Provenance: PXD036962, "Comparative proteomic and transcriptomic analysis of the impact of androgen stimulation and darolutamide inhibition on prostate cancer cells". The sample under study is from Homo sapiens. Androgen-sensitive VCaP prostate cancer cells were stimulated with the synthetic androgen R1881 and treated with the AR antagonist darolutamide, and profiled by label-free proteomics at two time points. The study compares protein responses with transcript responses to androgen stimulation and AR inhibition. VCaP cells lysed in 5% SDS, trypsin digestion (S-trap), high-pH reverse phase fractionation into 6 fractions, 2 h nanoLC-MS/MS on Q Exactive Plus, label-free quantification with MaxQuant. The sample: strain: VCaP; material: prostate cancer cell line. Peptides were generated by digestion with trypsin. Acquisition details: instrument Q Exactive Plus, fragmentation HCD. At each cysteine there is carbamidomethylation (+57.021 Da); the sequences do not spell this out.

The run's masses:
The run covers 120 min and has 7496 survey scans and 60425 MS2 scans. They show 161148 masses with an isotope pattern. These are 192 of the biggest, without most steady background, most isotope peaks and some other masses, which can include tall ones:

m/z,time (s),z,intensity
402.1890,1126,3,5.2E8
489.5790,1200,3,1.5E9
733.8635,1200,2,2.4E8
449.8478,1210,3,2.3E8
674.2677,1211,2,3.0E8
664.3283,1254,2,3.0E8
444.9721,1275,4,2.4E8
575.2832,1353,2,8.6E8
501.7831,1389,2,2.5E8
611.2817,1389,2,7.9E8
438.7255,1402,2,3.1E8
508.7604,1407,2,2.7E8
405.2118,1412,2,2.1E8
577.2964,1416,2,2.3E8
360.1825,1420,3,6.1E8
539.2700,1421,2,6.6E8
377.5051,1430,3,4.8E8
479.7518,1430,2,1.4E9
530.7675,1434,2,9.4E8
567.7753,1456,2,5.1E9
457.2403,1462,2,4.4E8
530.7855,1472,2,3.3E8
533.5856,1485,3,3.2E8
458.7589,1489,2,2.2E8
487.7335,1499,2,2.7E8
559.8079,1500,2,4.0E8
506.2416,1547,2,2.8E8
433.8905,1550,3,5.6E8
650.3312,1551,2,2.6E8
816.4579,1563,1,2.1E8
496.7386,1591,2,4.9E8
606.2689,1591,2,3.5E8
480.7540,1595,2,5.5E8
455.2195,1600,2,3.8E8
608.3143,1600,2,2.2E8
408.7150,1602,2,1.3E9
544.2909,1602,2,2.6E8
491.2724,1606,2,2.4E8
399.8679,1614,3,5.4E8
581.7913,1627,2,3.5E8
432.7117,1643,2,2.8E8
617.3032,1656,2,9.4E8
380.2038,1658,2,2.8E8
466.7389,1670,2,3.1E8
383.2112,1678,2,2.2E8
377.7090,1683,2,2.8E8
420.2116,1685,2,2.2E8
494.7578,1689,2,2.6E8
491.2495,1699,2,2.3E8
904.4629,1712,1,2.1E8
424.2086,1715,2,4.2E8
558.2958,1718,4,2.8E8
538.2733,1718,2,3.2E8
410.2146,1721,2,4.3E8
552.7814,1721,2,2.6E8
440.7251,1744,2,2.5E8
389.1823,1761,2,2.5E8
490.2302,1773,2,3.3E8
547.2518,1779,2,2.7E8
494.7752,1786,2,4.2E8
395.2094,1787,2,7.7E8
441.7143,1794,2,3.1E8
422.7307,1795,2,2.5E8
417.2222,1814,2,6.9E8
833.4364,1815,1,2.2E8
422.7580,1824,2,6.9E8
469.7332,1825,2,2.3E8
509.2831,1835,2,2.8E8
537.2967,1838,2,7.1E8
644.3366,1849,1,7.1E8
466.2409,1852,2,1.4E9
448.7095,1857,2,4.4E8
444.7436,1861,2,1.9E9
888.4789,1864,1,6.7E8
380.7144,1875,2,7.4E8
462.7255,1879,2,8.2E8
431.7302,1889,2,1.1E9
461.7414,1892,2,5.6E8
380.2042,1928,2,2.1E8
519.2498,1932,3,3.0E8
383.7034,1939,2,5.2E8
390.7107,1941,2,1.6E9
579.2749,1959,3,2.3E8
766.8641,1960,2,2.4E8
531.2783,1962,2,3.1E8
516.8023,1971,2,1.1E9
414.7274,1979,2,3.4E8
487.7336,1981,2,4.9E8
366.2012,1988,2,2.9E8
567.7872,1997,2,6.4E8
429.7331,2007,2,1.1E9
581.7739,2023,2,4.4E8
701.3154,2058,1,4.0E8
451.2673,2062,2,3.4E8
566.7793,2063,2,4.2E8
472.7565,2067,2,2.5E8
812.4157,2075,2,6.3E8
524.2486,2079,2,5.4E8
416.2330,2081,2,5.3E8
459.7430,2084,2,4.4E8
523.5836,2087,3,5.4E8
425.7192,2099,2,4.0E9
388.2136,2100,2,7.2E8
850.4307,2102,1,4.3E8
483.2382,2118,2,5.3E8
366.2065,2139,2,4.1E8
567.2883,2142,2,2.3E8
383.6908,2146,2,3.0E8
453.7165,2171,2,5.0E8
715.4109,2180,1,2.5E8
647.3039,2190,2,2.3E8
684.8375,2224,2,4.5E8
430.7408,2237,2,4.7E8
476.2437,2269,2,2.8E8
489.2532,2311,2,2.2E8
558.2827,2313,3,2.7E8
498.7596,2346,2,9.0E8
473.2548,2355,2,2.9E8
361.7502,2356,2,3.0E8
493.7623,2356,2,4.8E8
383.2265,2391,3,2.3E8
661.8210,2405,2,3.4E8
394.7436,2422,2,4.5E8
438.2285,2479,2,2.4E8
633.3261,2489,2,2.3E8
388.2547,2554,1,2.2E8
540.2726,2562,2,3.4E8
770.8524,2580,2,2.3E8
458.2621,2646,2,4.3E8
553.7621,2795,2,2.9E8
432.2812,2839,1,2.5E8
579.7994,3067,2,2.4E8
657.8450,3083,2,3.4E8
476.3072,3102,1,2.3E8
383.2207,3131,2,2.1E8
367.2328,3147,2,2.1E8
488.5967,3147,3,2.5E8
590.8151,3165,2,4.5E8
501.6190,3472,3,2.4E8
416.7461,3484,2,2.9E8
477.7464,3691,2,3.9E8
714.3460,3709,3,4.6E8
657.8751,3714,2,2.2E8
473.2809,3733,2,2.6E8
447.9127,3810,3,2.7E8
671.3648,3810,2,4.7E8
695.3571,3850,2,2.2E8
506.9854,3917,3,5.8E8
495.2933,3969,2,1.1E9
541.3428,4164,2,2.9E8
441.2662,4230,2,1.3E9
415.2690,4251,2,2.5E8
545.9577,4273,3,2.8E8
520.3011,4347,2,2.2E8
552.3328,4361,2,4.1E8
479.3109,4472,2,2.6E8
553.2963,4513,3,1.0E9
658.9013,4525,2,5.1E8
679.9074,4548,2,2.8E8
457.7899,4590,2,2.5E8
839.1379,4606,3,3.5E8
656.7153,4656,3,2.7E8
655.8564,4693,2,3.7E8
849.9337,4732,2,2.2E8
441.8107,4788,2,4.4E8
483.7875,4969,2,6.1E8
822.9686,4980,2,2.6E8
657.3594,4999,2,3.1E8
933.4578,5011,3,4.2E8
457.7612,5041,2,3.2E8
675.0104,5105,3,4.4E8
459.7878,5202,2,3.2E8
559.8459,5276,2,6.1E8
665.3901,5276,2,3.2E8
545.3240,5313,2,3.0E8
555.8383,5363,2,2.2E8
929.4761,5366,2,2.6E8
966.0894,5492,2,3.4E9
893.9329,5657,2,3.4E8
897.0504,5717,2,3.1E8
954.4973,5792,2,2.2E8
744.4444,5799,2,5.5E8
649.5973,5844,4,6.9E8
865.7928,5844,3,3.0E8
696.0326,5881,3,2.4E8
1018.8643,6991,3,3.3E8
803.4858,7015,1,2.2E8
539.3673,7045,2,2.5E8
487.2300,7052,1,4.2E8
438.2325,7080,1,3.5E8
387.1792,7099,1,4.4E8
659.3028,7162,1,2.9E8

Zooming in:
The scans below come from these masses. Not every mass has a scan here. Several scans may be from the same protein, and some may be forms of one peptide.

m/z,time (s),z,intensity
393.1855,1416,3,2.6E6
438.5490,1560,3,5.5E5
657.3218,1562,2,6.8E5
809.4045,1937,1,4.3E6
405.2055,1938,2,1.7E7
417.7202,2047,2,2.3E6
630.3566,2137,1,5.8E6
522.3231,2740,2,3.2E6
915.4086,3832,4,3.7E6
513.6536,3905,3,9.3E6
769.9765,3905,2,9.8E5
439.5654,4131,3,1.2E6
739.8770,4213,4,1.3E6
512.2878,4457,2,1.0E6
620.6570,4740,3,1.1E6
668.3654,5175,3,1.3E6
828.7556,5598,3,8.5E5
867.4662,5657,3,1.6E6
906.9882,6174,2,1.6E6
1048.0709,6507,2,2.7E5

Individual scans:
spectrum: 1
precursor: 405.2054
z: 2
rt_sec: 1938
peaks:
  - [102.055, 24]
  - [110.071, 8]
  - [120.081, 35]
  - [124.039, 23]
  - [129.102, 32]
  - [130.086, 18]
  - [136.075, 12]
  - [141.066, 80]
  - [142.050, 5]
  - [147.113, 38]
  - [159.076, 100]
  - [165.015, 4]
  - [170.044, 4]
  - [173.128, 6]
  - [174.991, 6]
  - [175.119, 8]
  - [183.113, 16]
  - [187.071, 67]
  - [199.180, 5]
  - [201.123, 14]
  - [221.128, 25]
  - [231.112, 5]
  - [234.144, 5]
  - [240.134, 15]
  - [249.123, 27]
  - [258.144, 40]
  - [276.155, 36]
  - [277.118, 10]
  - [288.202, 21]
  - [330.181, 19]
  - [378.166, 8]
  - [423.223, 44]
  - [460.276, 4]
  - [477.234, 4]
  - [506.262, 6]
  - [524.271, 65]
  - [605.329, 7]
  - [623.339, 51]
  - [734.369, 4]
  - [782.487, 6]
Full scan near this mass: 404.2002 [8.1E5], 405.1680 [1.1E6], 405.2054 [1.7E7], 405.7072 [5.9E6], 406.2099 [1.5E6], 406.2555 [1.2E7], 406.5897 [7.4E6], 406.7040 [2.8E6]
Best candidate: GEVTFEK, probability 99%
From: Beta-adrenergic receptor kinase 1 (GRK2, P25098)
Peak labels: a2+ = 159.076; b2+ = 187.071; y4+ = 524.271; y5+ = 623.339; y3+ = 423.223; a3+ = 258.144; y1+ = 147.113; y2+ = 276.155; immonium F = 120.081; y1-H2O+ = 129.102; int. TF = 249.123; int. TF-CO = 221.128; immonium E = 102.055; y1-NH3+ = 130.086; int. VT-H2O = 183.113; int. VT = 201.123; int. FE = 277.118; int. TFE = 378.166; y5-H2O+ = 605.329; int. VT-CO = 173.128; y4-H2O+ = 506.262; int. TF-H2O = 231.112; y6-H2O+ = 734.369; int. EVTF = 477.234

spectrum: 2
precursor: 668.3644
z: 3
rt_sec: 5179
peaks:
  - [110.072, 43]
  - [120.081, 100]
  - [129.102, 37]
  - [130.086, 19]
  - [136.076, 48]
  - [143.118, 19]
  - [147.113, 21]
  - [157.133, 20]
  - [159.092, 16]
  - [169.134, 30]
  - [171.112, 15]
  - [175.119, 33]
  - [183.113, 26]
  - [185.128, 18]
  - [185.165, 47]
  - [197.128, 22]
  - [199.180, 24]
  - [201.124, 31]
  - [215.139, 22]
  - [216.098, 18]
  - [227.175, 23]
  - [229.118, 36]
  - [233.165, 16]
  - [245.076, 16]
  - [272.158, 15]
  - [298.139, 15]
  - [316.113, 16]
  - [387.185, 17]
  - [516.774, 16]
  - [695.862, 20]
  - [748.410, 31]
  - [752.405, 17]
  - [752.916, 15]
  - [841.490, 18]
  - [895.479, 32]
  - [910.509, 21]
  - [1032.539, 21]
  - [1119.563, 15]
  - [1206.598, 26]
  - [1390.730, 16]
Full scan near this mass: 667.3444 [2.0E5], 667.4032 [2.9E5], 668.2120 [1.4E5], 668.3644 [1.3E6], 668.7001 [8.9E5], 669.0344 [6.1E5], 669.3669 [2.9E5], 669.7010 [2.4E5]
Best candidate: LDSALLALSSHFAQVQFR, probability 99%
From: RUN domain-containing protein 1 (RUNDC1, Q96C34)
Peak labels: immonium F = 120.081; immonium H = 110.072; b2+ = 229.118; y1+ = 175.119; y7+ = 895.479; a2+ = 201.124; y6+ = 748.410; y10+ = 1206.598; int. LL-CO = 199.180; int. LL = 227.175; y8+ = 1032.539; int. AL-CO = 157.133; y12++ = 695.862; int. AL = 185.128; y13++ = 752.405; b4+ = 387.185; y8++ = 516.774; y12+ = 1390.730; int. SAL = 272.158; y9+ = 1119.563; b3-H2O+ = 298.139

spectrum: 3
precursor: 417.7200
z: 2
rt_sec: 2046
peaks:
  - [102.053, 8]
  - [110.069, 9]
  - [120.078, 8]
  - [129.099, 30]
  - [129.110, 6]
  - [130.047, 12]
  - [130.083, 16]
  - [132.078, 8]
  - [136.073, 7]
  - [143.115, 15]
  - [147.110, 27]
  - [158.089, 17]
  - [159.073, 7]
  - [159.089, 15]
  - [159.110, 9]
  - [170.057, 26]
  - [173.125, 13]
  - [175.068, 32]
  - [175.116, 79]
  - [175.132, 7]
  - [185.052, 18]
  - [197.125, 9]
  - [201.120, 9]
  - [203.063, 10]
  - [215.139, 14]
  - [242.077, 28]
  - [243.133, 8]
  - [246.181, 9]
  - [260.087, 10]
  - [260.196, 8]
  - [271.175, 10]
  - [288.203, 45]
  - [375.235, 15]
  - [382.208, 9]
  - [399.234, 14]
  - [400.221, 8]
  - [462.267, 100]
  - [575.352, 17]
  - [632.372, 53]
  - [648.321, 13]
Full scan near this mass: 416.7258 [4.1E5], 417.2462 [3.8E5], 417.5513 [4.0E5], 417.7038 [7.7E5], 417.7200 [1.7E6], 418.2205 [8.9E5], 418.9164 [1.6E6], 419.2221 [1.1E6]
Best candidate: EDKSSIR, probability 60%
Peak labels: y4+ = 462.267; y1+ = 175.116; y2+ = 288.203; y1-NH3+ = 158.089; y3+ = 375.235; y2-NH3+ = 271.175

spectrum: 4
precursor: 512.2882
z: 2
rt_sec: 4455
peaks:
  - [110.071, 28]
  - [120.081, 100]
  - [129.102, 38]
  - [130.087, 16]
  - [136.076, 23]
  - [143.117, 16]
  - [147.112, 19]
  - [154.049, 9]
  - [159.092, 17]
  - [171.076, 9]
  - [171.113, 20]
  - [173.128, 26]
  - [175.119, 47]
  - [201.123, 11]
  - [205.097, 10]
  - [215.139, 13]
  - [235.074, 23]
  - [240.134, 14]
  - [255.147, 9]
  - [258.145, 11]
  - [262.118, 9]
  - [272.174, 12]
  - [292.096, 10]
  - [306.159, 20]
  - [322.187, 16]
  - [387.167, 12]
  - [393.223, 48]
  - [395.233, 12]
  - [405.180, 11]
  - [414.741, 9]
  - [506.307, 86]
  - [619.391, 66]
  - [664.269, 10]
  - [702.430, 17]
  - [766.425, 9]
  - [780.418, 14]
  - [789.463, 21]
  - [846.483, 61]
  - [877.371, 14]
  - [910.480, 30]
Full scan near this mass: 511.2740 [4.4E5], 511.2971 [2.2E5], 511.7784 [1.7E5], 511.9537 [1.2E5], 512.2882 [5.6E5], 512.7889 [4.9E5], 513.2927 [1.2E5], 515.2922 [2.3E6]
Best candidate: LGSM[Oxidation]ILAFR, probability 99%
From: Ganglioside-induced differentiation-associated protein 1 (GDAP1, Q8TB36)
Peak labels: immonium F = 120.081; y4+ = 506.307; y5+ = 619.391; y8-CH4SO+ = 846.483; y3+ = 393.223; y1+ = 175.119; y8+ = 910.480; int. SM[Oxidation] = 235.074; y7-CH4SO+ = 789.463; b2+ = 171.113; y6-CH4SO+ = 702.430; y2+ = 322.187; a2+ = 143.117; b3-H2O+ = 240.134; b4-H2O+ = 387.167; b4+ = 405.180; b3+ = 258.145; int. GSM[Oxidation] = 292.096; y6+ = 766.425

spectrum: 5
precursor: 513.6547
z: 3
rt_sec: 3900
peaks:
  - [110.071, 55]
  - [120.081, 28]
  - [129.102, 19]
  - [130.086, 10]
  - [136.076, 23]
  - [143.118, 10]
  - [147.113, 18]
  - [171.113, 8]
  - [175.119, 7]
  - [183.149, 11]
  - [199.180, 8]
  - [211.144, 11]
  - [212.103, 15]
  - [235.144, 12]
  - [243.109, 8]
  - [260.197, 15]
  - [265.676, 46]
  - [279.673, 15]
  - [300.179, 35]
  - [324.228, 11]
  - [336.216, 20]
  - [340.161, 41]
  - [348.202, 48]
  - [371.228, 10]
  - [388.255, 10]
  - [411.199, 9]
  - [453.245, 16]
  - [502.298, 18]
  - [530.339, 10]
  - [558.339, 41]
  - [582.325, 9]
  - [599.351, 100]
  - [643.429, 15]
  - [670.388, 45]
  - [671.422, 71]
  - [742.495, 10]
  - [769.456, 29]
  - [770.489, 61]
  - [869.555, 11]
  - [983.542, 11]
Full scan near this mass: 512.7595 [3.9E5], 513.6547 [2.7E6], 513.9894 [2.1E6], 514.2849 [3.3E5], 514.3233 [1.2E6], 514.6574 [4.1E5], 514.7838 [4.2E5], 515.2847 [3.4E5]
Best candidate: PLHPLLVVAPNQLK, probability 99%
From: Zinc phosphodiesterase ELAC protein 2 (ELAC2, Q9BQ52)
Peak labels: y5+ = 599.351; b6+ = 671.422; b7+ = 770.489; immonium H = 110.071; b3+ = 348.202; y6+ = 670.388; int. PNQ = 340.161; b5+ = 558.339; y5++ = 300.179; y7+ = 769.456; b6++ = 336.216; y1-H2O+ = 129.102; y4+ = 502.298; y1+ = 147.113; int. PNQL = 453.245; y2+ = 260.197; b5++ = 279.673; a6+ = 643.429; int. PN = 212.103; a2+ = 183.149; int. PLL = 324.228; b8+ = 869.555; b2+ = 211.144; y1-NH3+ = 130.086; a7+ = 742.495; int. VA-CO = 143.118; y3-NH3+ = 371.228; y3+ = 388.255; int. APNQ = 411.199; y5-NH3+ = 582.325; int. VA = 171.113; int. NQ = 243.109

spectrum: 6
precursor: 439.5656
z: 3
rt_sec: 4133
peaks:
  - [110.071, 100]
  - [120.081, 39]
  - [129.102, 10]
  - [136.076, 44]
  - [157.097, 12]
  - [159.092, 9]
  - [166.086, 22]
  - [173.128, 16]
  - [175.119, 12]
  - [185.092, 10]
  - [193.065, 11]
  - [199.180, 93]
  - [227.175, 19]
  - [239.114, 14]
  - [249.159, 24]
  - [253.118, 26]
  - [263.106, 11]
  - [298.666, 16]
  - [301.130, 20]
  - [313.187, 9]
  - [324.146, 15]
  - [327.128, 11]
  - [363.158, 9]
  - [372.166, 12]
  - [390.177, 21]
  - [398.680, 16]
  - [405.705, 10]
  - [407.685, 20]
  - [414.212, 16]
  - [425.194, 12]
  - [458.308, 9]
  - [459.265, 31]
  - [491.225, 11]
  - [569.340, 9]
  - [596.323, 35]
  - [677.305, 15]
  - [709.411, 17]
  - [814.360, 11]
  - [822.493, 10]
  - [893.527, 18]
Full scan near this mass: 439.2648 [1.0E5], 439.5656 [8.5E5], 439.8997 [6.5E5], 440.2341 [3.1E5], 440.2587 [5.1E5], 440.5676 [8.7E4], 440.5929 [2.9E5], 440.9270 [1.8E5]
Best candidate: LILYHWTHSF, probability 99%
From: Ganglioside-induced differentiation-associated protein 1 (GDAP1, Q8TB36)
Peak labels: immonium H = 110.071; a2+ = 199.180; immonium Y = 136.076; immonium F = 120.081; y2+ = 253.118; y1+ = 166.086; y3+ = 390.177; int. YH = 301.130; y6++ = 407.685; b2+ = 227.175; int. LYH = 414.212; y6-H2O++ = 398.680; int. HW = 324.146; y5+ = 677.305; int. TH = 239.114; y3-H2O+ = 372.166; int. HWT = 425.194; y4+ = 491.225; y6+ = 814.360; immonium W = 159.092

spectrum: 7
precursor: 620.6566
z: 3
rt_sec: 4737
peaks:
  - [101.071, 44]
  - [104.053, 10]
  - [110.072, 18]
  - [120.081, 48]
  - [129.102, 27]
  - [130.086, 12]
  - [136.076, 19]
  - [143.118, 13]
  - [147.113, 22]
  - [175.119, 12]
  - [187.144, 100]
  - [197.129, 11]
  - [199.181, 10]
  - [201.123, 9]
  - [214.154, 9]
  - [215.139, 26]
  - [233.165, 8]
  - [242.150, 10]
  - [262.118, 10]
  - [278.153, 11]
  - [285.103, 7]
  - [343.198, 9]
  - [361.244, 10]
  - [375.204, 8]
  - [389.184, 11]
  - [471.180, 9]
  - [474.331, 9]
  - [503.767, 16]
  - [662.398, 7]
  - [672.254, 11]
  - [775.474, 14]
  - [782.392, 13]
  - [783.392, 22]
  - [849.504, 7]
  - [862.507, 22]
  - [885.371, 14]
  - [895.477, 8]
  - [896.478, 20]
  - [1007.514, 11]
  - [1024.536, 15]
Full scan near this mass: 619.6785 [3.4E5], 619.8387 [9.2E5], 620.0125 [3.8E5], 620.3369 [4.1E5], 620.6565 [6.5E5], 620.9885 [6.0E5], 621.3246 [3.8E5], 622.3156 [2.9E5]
Best candidate: M[Oxidation]HWSNVGGLSGMILTLK, probability 99%
From: Zinc phosphodiesterase ELAC protein 2 (ELAC2, Q9BQ52)
Peak labels: y1-H2O+ = 129.102; y1+ = 147.113; y8+ = 862.507; immonium H = 110.072; b8+ = 885.371; y7+ = 775.474; y1-NH3+ = 130.086; int. LSGM = 389.184; b5+ = 672.254; y3+ = 361.244; immonium M = 104.053; b3+ = 471.180; y4+ = 474.331; b2+ = 285.103

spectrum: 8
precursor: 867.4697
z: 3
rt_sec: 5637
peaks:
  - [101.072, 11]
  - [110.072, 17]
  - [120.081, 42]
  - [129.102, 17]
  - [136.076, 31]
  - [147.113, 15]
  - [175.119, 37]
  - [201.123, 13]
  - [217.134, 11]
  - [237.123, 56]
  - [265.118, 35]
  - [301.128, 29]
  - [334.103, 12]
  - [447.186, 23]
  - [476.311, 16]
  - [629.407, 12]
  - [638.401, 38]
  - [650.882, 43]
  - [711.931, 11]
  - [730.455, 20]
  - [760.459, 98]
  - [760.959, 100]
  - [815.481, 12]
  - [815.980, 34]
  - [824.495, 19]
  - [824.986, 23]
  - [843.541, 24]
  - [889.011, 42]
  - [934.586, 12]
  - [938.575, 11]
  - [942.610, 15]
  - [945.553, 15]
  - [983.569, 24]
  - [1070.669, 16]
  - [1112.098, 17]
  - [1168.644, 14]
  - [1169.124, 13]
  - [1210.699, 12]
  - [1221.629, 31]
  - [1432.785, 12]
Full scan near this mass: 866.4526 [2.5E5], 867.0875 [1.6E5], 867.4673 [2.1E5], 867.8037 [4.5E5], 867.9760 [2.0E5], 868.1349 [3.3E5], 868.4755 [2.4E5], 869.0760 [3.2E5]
Best candidate: TYLDW[Dioxidation]LEQPFPGAVPSLRPLLR, probability 40%
From: Membrane-bound acylglycerophosphatidylinositol O-acyltransferase MBOAT7 (MBOAT7, Q96N66), if the peptide is right
Peak labels: y14++ 13C = 760.959; y14++ = 760.459; a2+ = 237.123; y16++ = 889.011; immonium F = 120.081; y12++ = 638.401; y1+ = 175.119; b2+ = 265.118; y15-NH3++ = 815.980; immonium Y = 136.076; int. LDW[Dioxidation] = 447.186; y15++ = 824.495; y19++ = 1112.098; y8++ = 476.311; y17++ = 945.553; y20++ = 1168.644; int. SL = 201.123; y8-NH3+ = 934.586; y15-H2O++ = 815.481; int. DW[Dioxidation] = 334.103; immonium Q = 101.072; y13++ = 711.931

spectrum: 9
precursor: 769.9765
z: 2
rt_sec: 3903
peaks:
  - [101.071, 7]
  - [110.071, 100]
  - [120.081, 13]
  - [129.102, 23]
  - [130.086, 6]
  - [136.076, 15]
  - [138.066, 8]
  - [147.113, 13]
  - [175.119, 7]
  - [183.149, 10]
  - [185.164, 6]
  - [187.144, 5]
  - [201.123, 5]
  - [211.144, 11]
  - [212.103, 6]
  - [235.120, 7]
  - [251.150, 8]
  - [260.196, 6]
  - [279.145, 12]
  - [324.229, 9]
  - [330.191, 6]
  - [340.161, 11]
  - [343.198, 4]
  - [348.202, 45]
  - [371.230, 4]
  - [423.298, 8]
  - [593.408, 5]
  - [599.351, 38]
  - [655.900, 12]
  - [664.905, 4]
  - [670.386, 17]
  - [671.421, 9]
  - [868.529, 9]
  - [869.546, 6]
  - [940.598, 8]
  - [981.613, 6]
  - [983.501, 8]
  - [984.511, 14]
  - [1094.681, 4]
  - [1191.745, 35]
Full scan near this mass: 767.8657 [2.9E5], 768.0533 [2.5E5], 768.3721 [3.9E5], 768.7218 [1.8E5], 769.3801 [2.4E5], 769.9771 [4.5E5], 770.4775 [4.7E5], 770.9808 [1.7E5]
The same neutral mass as scan 5, in a different charge state and at about the same time. Recurring here: that scan's b2+, b3+, b6+, y1+, y2+, y5+ and y6+.
Best candidate: PLHPLLVVAPNQLK, probability 99%
From: Zinc phosphodiesterase ELAC protein 2 (ELAC2, Q9BQ52)
Peak labels: immonium H = 110.071; b3+ = 348.202; y5+ = 599.351; y11+ = 1191.745; y1-H2O+ = 129.102; y6+ = 670.386; y1+ = 147.113; int. PNQ = 340.161; b2+ = 211.144; a2+ = 183.149; b6+ = 671.421; y8+ = 868.529; int. PLL = 324.229; b9+ = 940.598; int. LH = 251.150; int. PLLV = 423.298; immonium Q = 101.071; int. HP = 235.120; int. PN = 212.103; y1-NH3+ = 130.086; y9+ = 981.613; b3-H2O+ = 330.191; y2+ = 260.196; y3-NH3+ = 371.230; y10+ = 1094.681; y12++ = 664.905

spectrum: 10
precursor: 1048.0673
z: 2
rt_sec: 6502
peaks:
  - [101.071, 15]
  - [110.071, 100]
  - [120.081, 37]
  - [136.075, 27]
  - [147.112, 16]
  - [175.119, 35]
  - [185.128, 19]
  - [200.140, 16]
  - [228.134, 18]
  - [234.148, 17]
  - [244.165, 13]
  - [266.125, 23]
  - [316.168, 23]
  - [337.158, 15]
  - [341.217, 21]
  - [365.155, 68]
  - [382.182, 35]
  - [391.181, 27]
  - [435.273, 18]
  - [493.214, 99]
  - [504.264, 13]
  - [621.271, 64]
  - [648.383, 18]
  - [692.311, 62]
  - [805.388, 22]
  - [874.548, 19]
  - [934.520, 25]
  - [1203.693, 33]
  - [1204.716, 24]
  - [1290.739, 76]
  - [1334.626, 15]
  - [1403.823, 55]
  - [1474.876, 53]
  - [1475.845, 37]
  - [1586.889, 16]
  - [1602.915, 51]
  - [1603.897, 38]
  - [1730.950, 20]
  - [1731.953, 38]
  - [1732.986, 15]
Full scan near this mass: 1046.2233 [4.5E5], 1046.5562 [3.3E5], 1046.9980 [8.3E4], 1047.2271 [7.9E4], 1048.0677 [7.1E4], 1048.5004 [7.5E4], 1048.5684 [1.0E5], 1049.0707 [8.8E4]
Best candidate: [Formyl]-AQHQQALSSLELLNVLFR, probability 85%
From: Myb-binding protein 1A (MYBBP1A, Q9BQG0)
Peak labels: immonium H = 110.071; b4+ = 493.214; y11+ = 1290.739; b3+ = 365.155; b5+ = 621.271; b6+ = 692.311; y12+ = 1403.823; y13+ = 1474.876; y14+ = 1602.915; y15+ 13C = 1731.953; immonium F = 120.081; y1+ = 175.119; y10+ = 1203.693; y16++ = 934.520; int. QH = 266.125; b7+ = 805.388; int. LLN = 341.217; y15+ = 1730.950; y7+ = 874.548; int. AL = 185.128; int. LN = 228.134; y5+ = 648.383; y3+ = 435.273; int. LN-CO = 200.140; immonium Q = 101.071; a3+ = 337.158

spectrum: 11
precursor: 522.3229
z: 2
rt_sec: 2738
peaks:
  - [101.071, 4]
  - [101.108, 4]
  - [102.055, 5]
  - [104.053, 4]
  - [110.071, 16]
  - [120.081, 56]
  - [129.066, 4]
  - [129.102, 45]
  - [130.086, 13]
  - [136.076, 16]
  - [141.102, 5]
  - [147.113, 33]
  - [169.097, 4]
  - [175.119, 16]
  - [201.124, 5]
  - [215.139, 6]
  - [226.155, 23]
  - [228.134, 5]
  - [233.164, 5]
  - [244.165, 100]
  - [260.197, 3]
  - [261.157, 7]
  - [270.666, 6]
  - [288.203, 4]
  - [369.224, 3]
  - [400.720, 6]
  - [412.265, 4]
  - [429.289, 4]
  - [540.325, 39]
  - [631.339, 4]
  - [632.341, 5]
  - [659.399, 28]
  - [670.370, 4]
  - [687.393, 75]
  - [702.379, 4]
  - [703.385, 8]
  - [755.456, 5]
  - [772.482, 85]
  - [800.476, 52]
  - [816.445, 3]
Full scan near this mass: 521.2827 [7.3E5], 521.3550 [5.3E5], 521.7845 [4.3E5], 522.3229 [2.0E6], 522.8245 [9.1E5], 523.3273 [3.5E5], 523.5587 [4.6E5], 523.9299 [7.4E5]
Best candidate: RLAAQFIPK, probability 99%
From: Apoptosis inhibitor 5 (API5, Q9BZZ5)
Peak labels: y2+ = 244.165; a7+ = 772.482; b6+ = 687.393; immonium F = 120.081; b7+ = 800.476; y1-H2O+ = 129.102; b5+ = 540.325; y1+ = 147.113; a6+ = 659.399; y2-H2O+ = 226.155; y1-NH3+ = 130.086; int. FI = 261.157; b5++ = 270.666; int. FI-CO = 233.164; immonium K = 101.108; b4+ = 412.265; b6-NH3+ = 670.370; immonium Q = 101.071

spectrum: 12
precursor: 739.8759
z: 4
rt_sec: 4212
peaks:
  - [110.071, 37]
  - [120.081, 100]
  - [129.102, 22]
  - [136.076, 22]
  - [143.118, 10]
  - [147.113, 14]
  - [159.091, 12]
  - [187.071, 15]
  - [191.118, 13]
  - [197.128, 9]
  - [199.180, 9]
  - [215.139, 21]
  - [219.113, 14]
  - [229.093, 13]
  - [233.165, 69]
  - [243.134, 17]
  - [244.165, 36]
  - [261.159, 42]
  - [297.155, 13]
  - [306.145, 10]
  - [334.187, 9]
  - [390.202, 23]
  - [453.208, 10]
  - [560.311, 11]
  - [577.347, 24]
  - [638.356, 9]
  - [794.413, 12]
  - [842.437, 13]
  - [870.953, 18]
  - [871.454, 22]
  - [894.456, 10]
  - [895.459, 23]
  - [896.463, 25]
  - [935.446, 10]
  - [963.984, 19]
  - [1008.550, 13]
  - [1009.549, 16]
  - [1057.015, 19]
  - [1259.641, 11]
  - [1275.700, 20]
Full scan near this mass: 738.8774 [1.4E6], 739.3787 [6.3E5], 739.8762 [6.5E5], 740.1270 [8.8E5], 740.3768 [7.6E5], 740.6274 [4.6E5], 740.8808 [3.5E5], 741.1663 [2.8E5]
Best candidate: FLELGNGLGEGEGPSSHPLGFHFPVHPK, probability 90%
From: Zinc finger protein 316 (ZNF316, A6NFI3)
Peak labels: immonium F = 120.081; a2+ = 233.165; b2+ = 261.159; immonium H = 110.071; y2+ = 244.165; y5+ = 577.347; b3+ = 390.202; y1-H2O+ = 129.102; y16++ 13C = 871.454; int. LE-CO = 215.139; y11+ = 1275.700; y18++ = 963.984; y20++ = 1057.015; y16++ = 870.953; int. LE = 243.134; int. GE = 187.071; y1+ = 147.113; y3++ = 191.118; y8+ = 1008.550; y15++ = 842.437; int. GNG = 229.093; b5+ = 560.311; int. PV = 197.128; y11++ = 638.356; int. PVH = 334.187

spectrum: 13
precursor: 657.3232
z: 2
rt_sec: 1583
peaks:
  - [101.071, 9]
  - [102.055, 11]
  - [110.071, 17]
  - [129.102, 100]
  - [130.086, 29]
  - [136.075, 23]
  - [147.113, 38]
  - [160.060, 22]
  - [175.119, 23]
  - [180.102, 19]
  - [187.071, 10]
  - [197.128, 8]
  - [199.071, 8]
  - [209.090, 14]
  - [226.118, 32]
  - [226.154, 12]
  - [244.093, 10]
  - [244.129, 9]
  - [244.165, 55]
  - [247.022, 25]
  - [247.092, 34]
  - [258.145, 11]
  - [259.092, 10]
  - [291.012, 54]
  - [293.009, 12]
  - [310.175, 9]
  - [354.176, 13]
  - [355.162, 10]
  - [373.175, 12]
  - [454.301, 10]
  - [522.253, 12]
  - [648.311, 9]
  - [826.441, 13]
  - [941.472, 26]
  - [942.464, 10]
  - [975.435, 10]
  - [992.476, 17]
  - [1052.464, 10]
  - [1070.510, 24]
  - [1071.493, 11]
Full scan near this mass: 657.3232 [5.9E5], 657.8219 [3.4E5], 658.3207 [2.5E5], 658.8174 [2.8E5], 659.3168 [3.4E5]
Best candidate: DKEN[Deamidated]GNNSPLPK, probability 98%
From: Protein FAM117B (FAM117B, Q6P1L5)
Peak labels: y1-H2O+ = 129.102; y2+ = 244.165; y1+ = 147.113; b2-H2O+ = 226.118; y1-NH3+ = 130.086; y9+ = 941.472; y10+ = 1070.510; y8+ = 826.441; y2-H2O+ = 226.154; b3+ = 373.175; immonium E = 102.055; y4+ = 454.301; b3-H2O+ = 355.162; b10-H2O+ = 1052.464; b2+ = 244.129; prec-H2O++ = 648.311

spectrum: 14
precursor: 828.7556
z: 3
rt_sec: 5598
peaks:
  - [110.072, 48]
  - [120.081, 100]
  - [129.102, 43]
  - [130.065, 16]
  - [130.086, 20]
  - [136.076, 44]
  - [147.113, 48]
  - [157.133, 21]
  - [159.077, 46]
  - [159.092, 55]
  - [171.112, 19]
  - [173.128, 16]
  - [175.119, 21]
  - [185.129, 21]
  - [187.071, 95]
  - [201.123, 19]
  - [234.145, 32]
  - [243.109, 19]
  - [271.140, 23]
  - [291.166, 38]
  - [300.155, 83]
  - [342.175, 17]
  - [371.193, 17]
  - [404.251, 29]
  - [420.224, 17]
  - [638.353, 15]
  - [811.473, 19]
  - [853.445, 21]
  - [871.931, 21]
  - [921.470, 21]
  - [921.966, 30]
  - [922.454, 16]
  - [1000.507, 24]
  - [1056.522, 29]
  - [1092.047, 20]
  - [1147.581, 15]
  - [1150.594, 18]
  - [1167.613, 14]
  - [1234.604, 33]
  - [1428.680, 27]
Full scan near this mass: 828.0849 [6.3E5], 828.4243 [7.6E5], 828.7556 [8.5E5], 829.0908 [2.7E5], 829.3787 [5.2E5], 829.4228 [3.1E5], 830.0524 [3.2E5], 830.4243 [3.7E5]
Best candidate: DALAGNVVSNLGHSFFSQSFLGSK at M+2, probability 99%
From: Zinc finger FYVE domain-containing protein 9 (ZFYVE9, O95405)
Peak labels: immonium F = 120.081; b2+ = 187.071; b3+ = 300.155; immonium H = 110.072; y1+ = 147.113; a2+ = 159.077; y1-H2O+ = 129.102; y3+ = 291.166; y11+ = 1234.604; y2+ = 234.145; y17++ 13C = 921.966; y4+ = 404.251; y20++ = 1056.522; y13+ = 1428.680; y9+ = 1000.507; int. GNV = 271.140; int. AL = 185.129; y8+ = 853.445; y17++ = 921.470; y16++ = 871.931; int. AL-CO = 157.133; y1-NH3+ = 130.086; y21++ = 1092.047; int. AGN = 243.109; int. LG = 171.112; int. AGNV = 342.175; b4+ = 371.193; y6+ = 638.353; y10+ = 1147.581

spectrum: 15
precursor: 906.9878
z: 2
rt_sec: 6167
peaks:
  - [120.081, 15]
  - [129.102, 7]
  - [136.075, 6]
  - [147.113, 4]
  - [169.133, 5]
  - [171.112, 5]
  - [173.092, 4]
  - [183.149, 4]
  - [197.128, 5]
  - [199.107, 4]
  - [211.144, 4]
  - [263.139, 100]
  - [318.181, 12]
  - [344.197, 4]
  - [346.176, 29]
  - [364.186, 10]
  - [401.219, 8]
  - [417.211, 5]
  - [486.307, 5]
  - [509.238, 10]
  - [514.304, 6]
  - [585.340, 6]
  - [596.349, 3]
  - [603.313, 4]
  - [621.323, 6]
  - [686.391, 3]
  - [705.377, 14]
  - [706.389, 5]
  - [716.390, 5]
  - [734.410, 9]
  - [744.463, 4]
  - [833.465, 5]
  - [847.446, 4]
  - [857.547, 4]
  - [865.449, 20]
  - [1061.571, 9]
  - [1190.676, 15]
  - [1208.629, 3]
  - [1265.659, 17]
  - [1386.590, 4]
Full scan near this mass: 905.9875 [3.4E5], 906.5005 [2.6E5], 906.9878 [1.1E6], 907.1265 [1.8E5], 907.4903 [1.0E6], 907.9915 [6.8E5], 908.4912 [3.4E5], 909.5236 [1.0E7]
Best candidate: KYETVIMPVFGIATPF, probability 99%
From: FACT complex subunit SPT16 (SUPT16H, Q9Y5B9)
Peak labels: y2+ = 263.139; y3-H2O+ = 346.176; b7+ = 865.449; b11+ = 1265.659; immonium F = 120.081; int. FGI = 318.181; y3+ = 364.186; b9+ = 1061.571; b6+ = 734.410; int. PVFG = 401.219; b5+ = 621.323; int. PVFGI = 514.304; immonium Y = 136.075; int. PVFGIA = 585.340; y4-H2O+ = 417.211; int. PV-CO = 169.133; b6-H2O+ = 716.390; int. PV = 197.128; int. GI = 171.112; int. AT = 173.092; int. PVF = 344.197; int. TP = 199.107; b5-H2O+ = 603.313; b7-H2O+ = 847.446; b10+ = 1208.629

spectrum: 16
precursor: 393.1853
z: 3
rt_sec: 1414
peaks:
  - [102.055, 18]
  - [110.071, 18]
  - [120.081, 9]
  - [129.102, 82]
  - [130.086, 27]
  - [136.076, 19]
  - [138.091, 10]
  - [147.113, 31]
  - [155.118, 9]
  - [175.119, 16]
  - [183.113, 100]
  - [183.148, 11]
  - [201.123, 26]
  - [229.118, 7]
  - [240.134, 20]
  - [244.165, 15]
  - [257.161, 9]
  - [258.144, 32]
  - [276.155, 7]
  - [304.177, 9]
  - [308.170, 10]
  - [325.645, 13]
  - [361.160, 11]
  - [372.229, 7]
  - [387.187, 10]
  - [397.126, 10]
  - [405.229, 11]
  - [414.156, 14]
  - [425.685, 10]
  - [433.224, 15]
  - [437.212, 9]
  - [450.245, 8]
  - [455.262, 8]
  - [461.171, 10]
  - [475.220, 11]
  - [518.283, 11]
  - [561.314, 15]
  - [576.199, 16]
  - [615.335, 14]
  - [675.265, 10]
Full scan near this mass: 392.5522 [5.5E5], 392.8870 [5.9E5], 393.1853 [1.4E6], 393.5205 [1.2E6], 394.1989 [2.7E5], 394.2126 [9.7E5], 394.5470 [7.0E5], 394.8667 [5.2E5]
Best candidate: EVVEAHVDQK, carrying an aluminium ion in place of three protons (+23.958 Da) at an undetermined site, probability 90%
From: Glutamine amidotransferase-like class 1 domain-containing protein 3, mitochondrial (GATD3, P0DPI2)
Peak labels: y1-H2O+ = 129.102; y2-NH3+ = 258.144; y1+ = 147.113; y1-NH3+ = 130.086; a2+ = 201.123; a1+ = 102.055; immonium H = 110.071; y3+ = 414.156; y5++ = 325.645; y8++ = 475.220; y6++ = 361.160; int. AHV = 308.170; y7++ = 425.685; y3-NH3+ = 397.126; y2++ = 138.091; int. VEAH = 437.212; y2-H2O+ = 257.161; b2+ = 229.118

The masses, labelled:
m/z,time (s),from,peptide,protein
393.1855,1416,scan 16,EVVEAHVDQK with an aluminium ion in place of three protons (+23.958 Da); the site is not settled,GATD3
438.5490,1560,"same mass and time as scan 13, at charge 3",DKEN[Deamidated]GNNSPLPK,FAM117B
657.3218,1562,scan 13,DKEN[Deamidated]GNNSPLPK,FAM117B
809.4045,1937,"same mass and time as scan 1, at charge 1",GEVTFEK,GRK2
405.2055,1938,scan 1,GEVTFEK,GRK2
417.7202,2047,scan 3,EDKSSIR (uncertain),-
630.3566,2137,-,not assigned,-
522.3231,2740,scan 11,RLAAQFIPK,API5
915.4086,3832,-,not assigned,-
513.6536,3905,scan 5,PLHPLLVVAPNQLK,ELAC2
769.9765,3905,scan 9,PLHPLLVVAPNQLK,ELAC2
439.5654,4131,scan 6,LILYHWTHSF,GDAP1
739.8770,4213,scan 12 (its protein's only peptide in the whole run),FLELGNGLGEGEGPSSHPLGFHFPVHPK,ZNF316 (rests on one peptide)
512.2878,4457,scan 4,LGSM[Oxidation]ILAFR,GDAP1
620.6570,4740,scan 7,M[Oxidation]HWSNVGGLSGMILTLK,ELAC2
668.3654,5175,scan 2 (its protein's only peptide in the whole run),LDSALLALSSHFAQVQFR,RUNDC1 (rests on one peptide)
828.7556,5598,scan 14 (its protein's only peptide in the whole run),DALAGNVVSNLGHSFFSQSFLGSK at M+2,ZFYVE9 (rests on one peptide)
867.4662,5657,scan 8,TYLDW[Dioxidation]LEQPFPGAVPSLRPLLR (only a guess),"MBOAT7, if the peptide is right"
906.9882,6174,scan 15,KYETVIMPVFGIATPF,SUPT16H
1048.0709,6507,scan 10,[Formyl]-AQHQQALSSLELLNVLFR,MYBBP1A

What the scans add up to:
- Scans 4 and 6: 2 peptides of Ganglioside-induced differentiation-associated protein 1 (GDAP1, Q8TB36). These scans cover residues 26-35 and 344-352 of its 358 residues.
- Scans 5, 7 and 9: 2 peptides of Zinc phosphodiesterase ELAC protein 2 (ELAC2, Q9BQ52). These scans cover residues 113-129 and 572-585 of its 826 residues.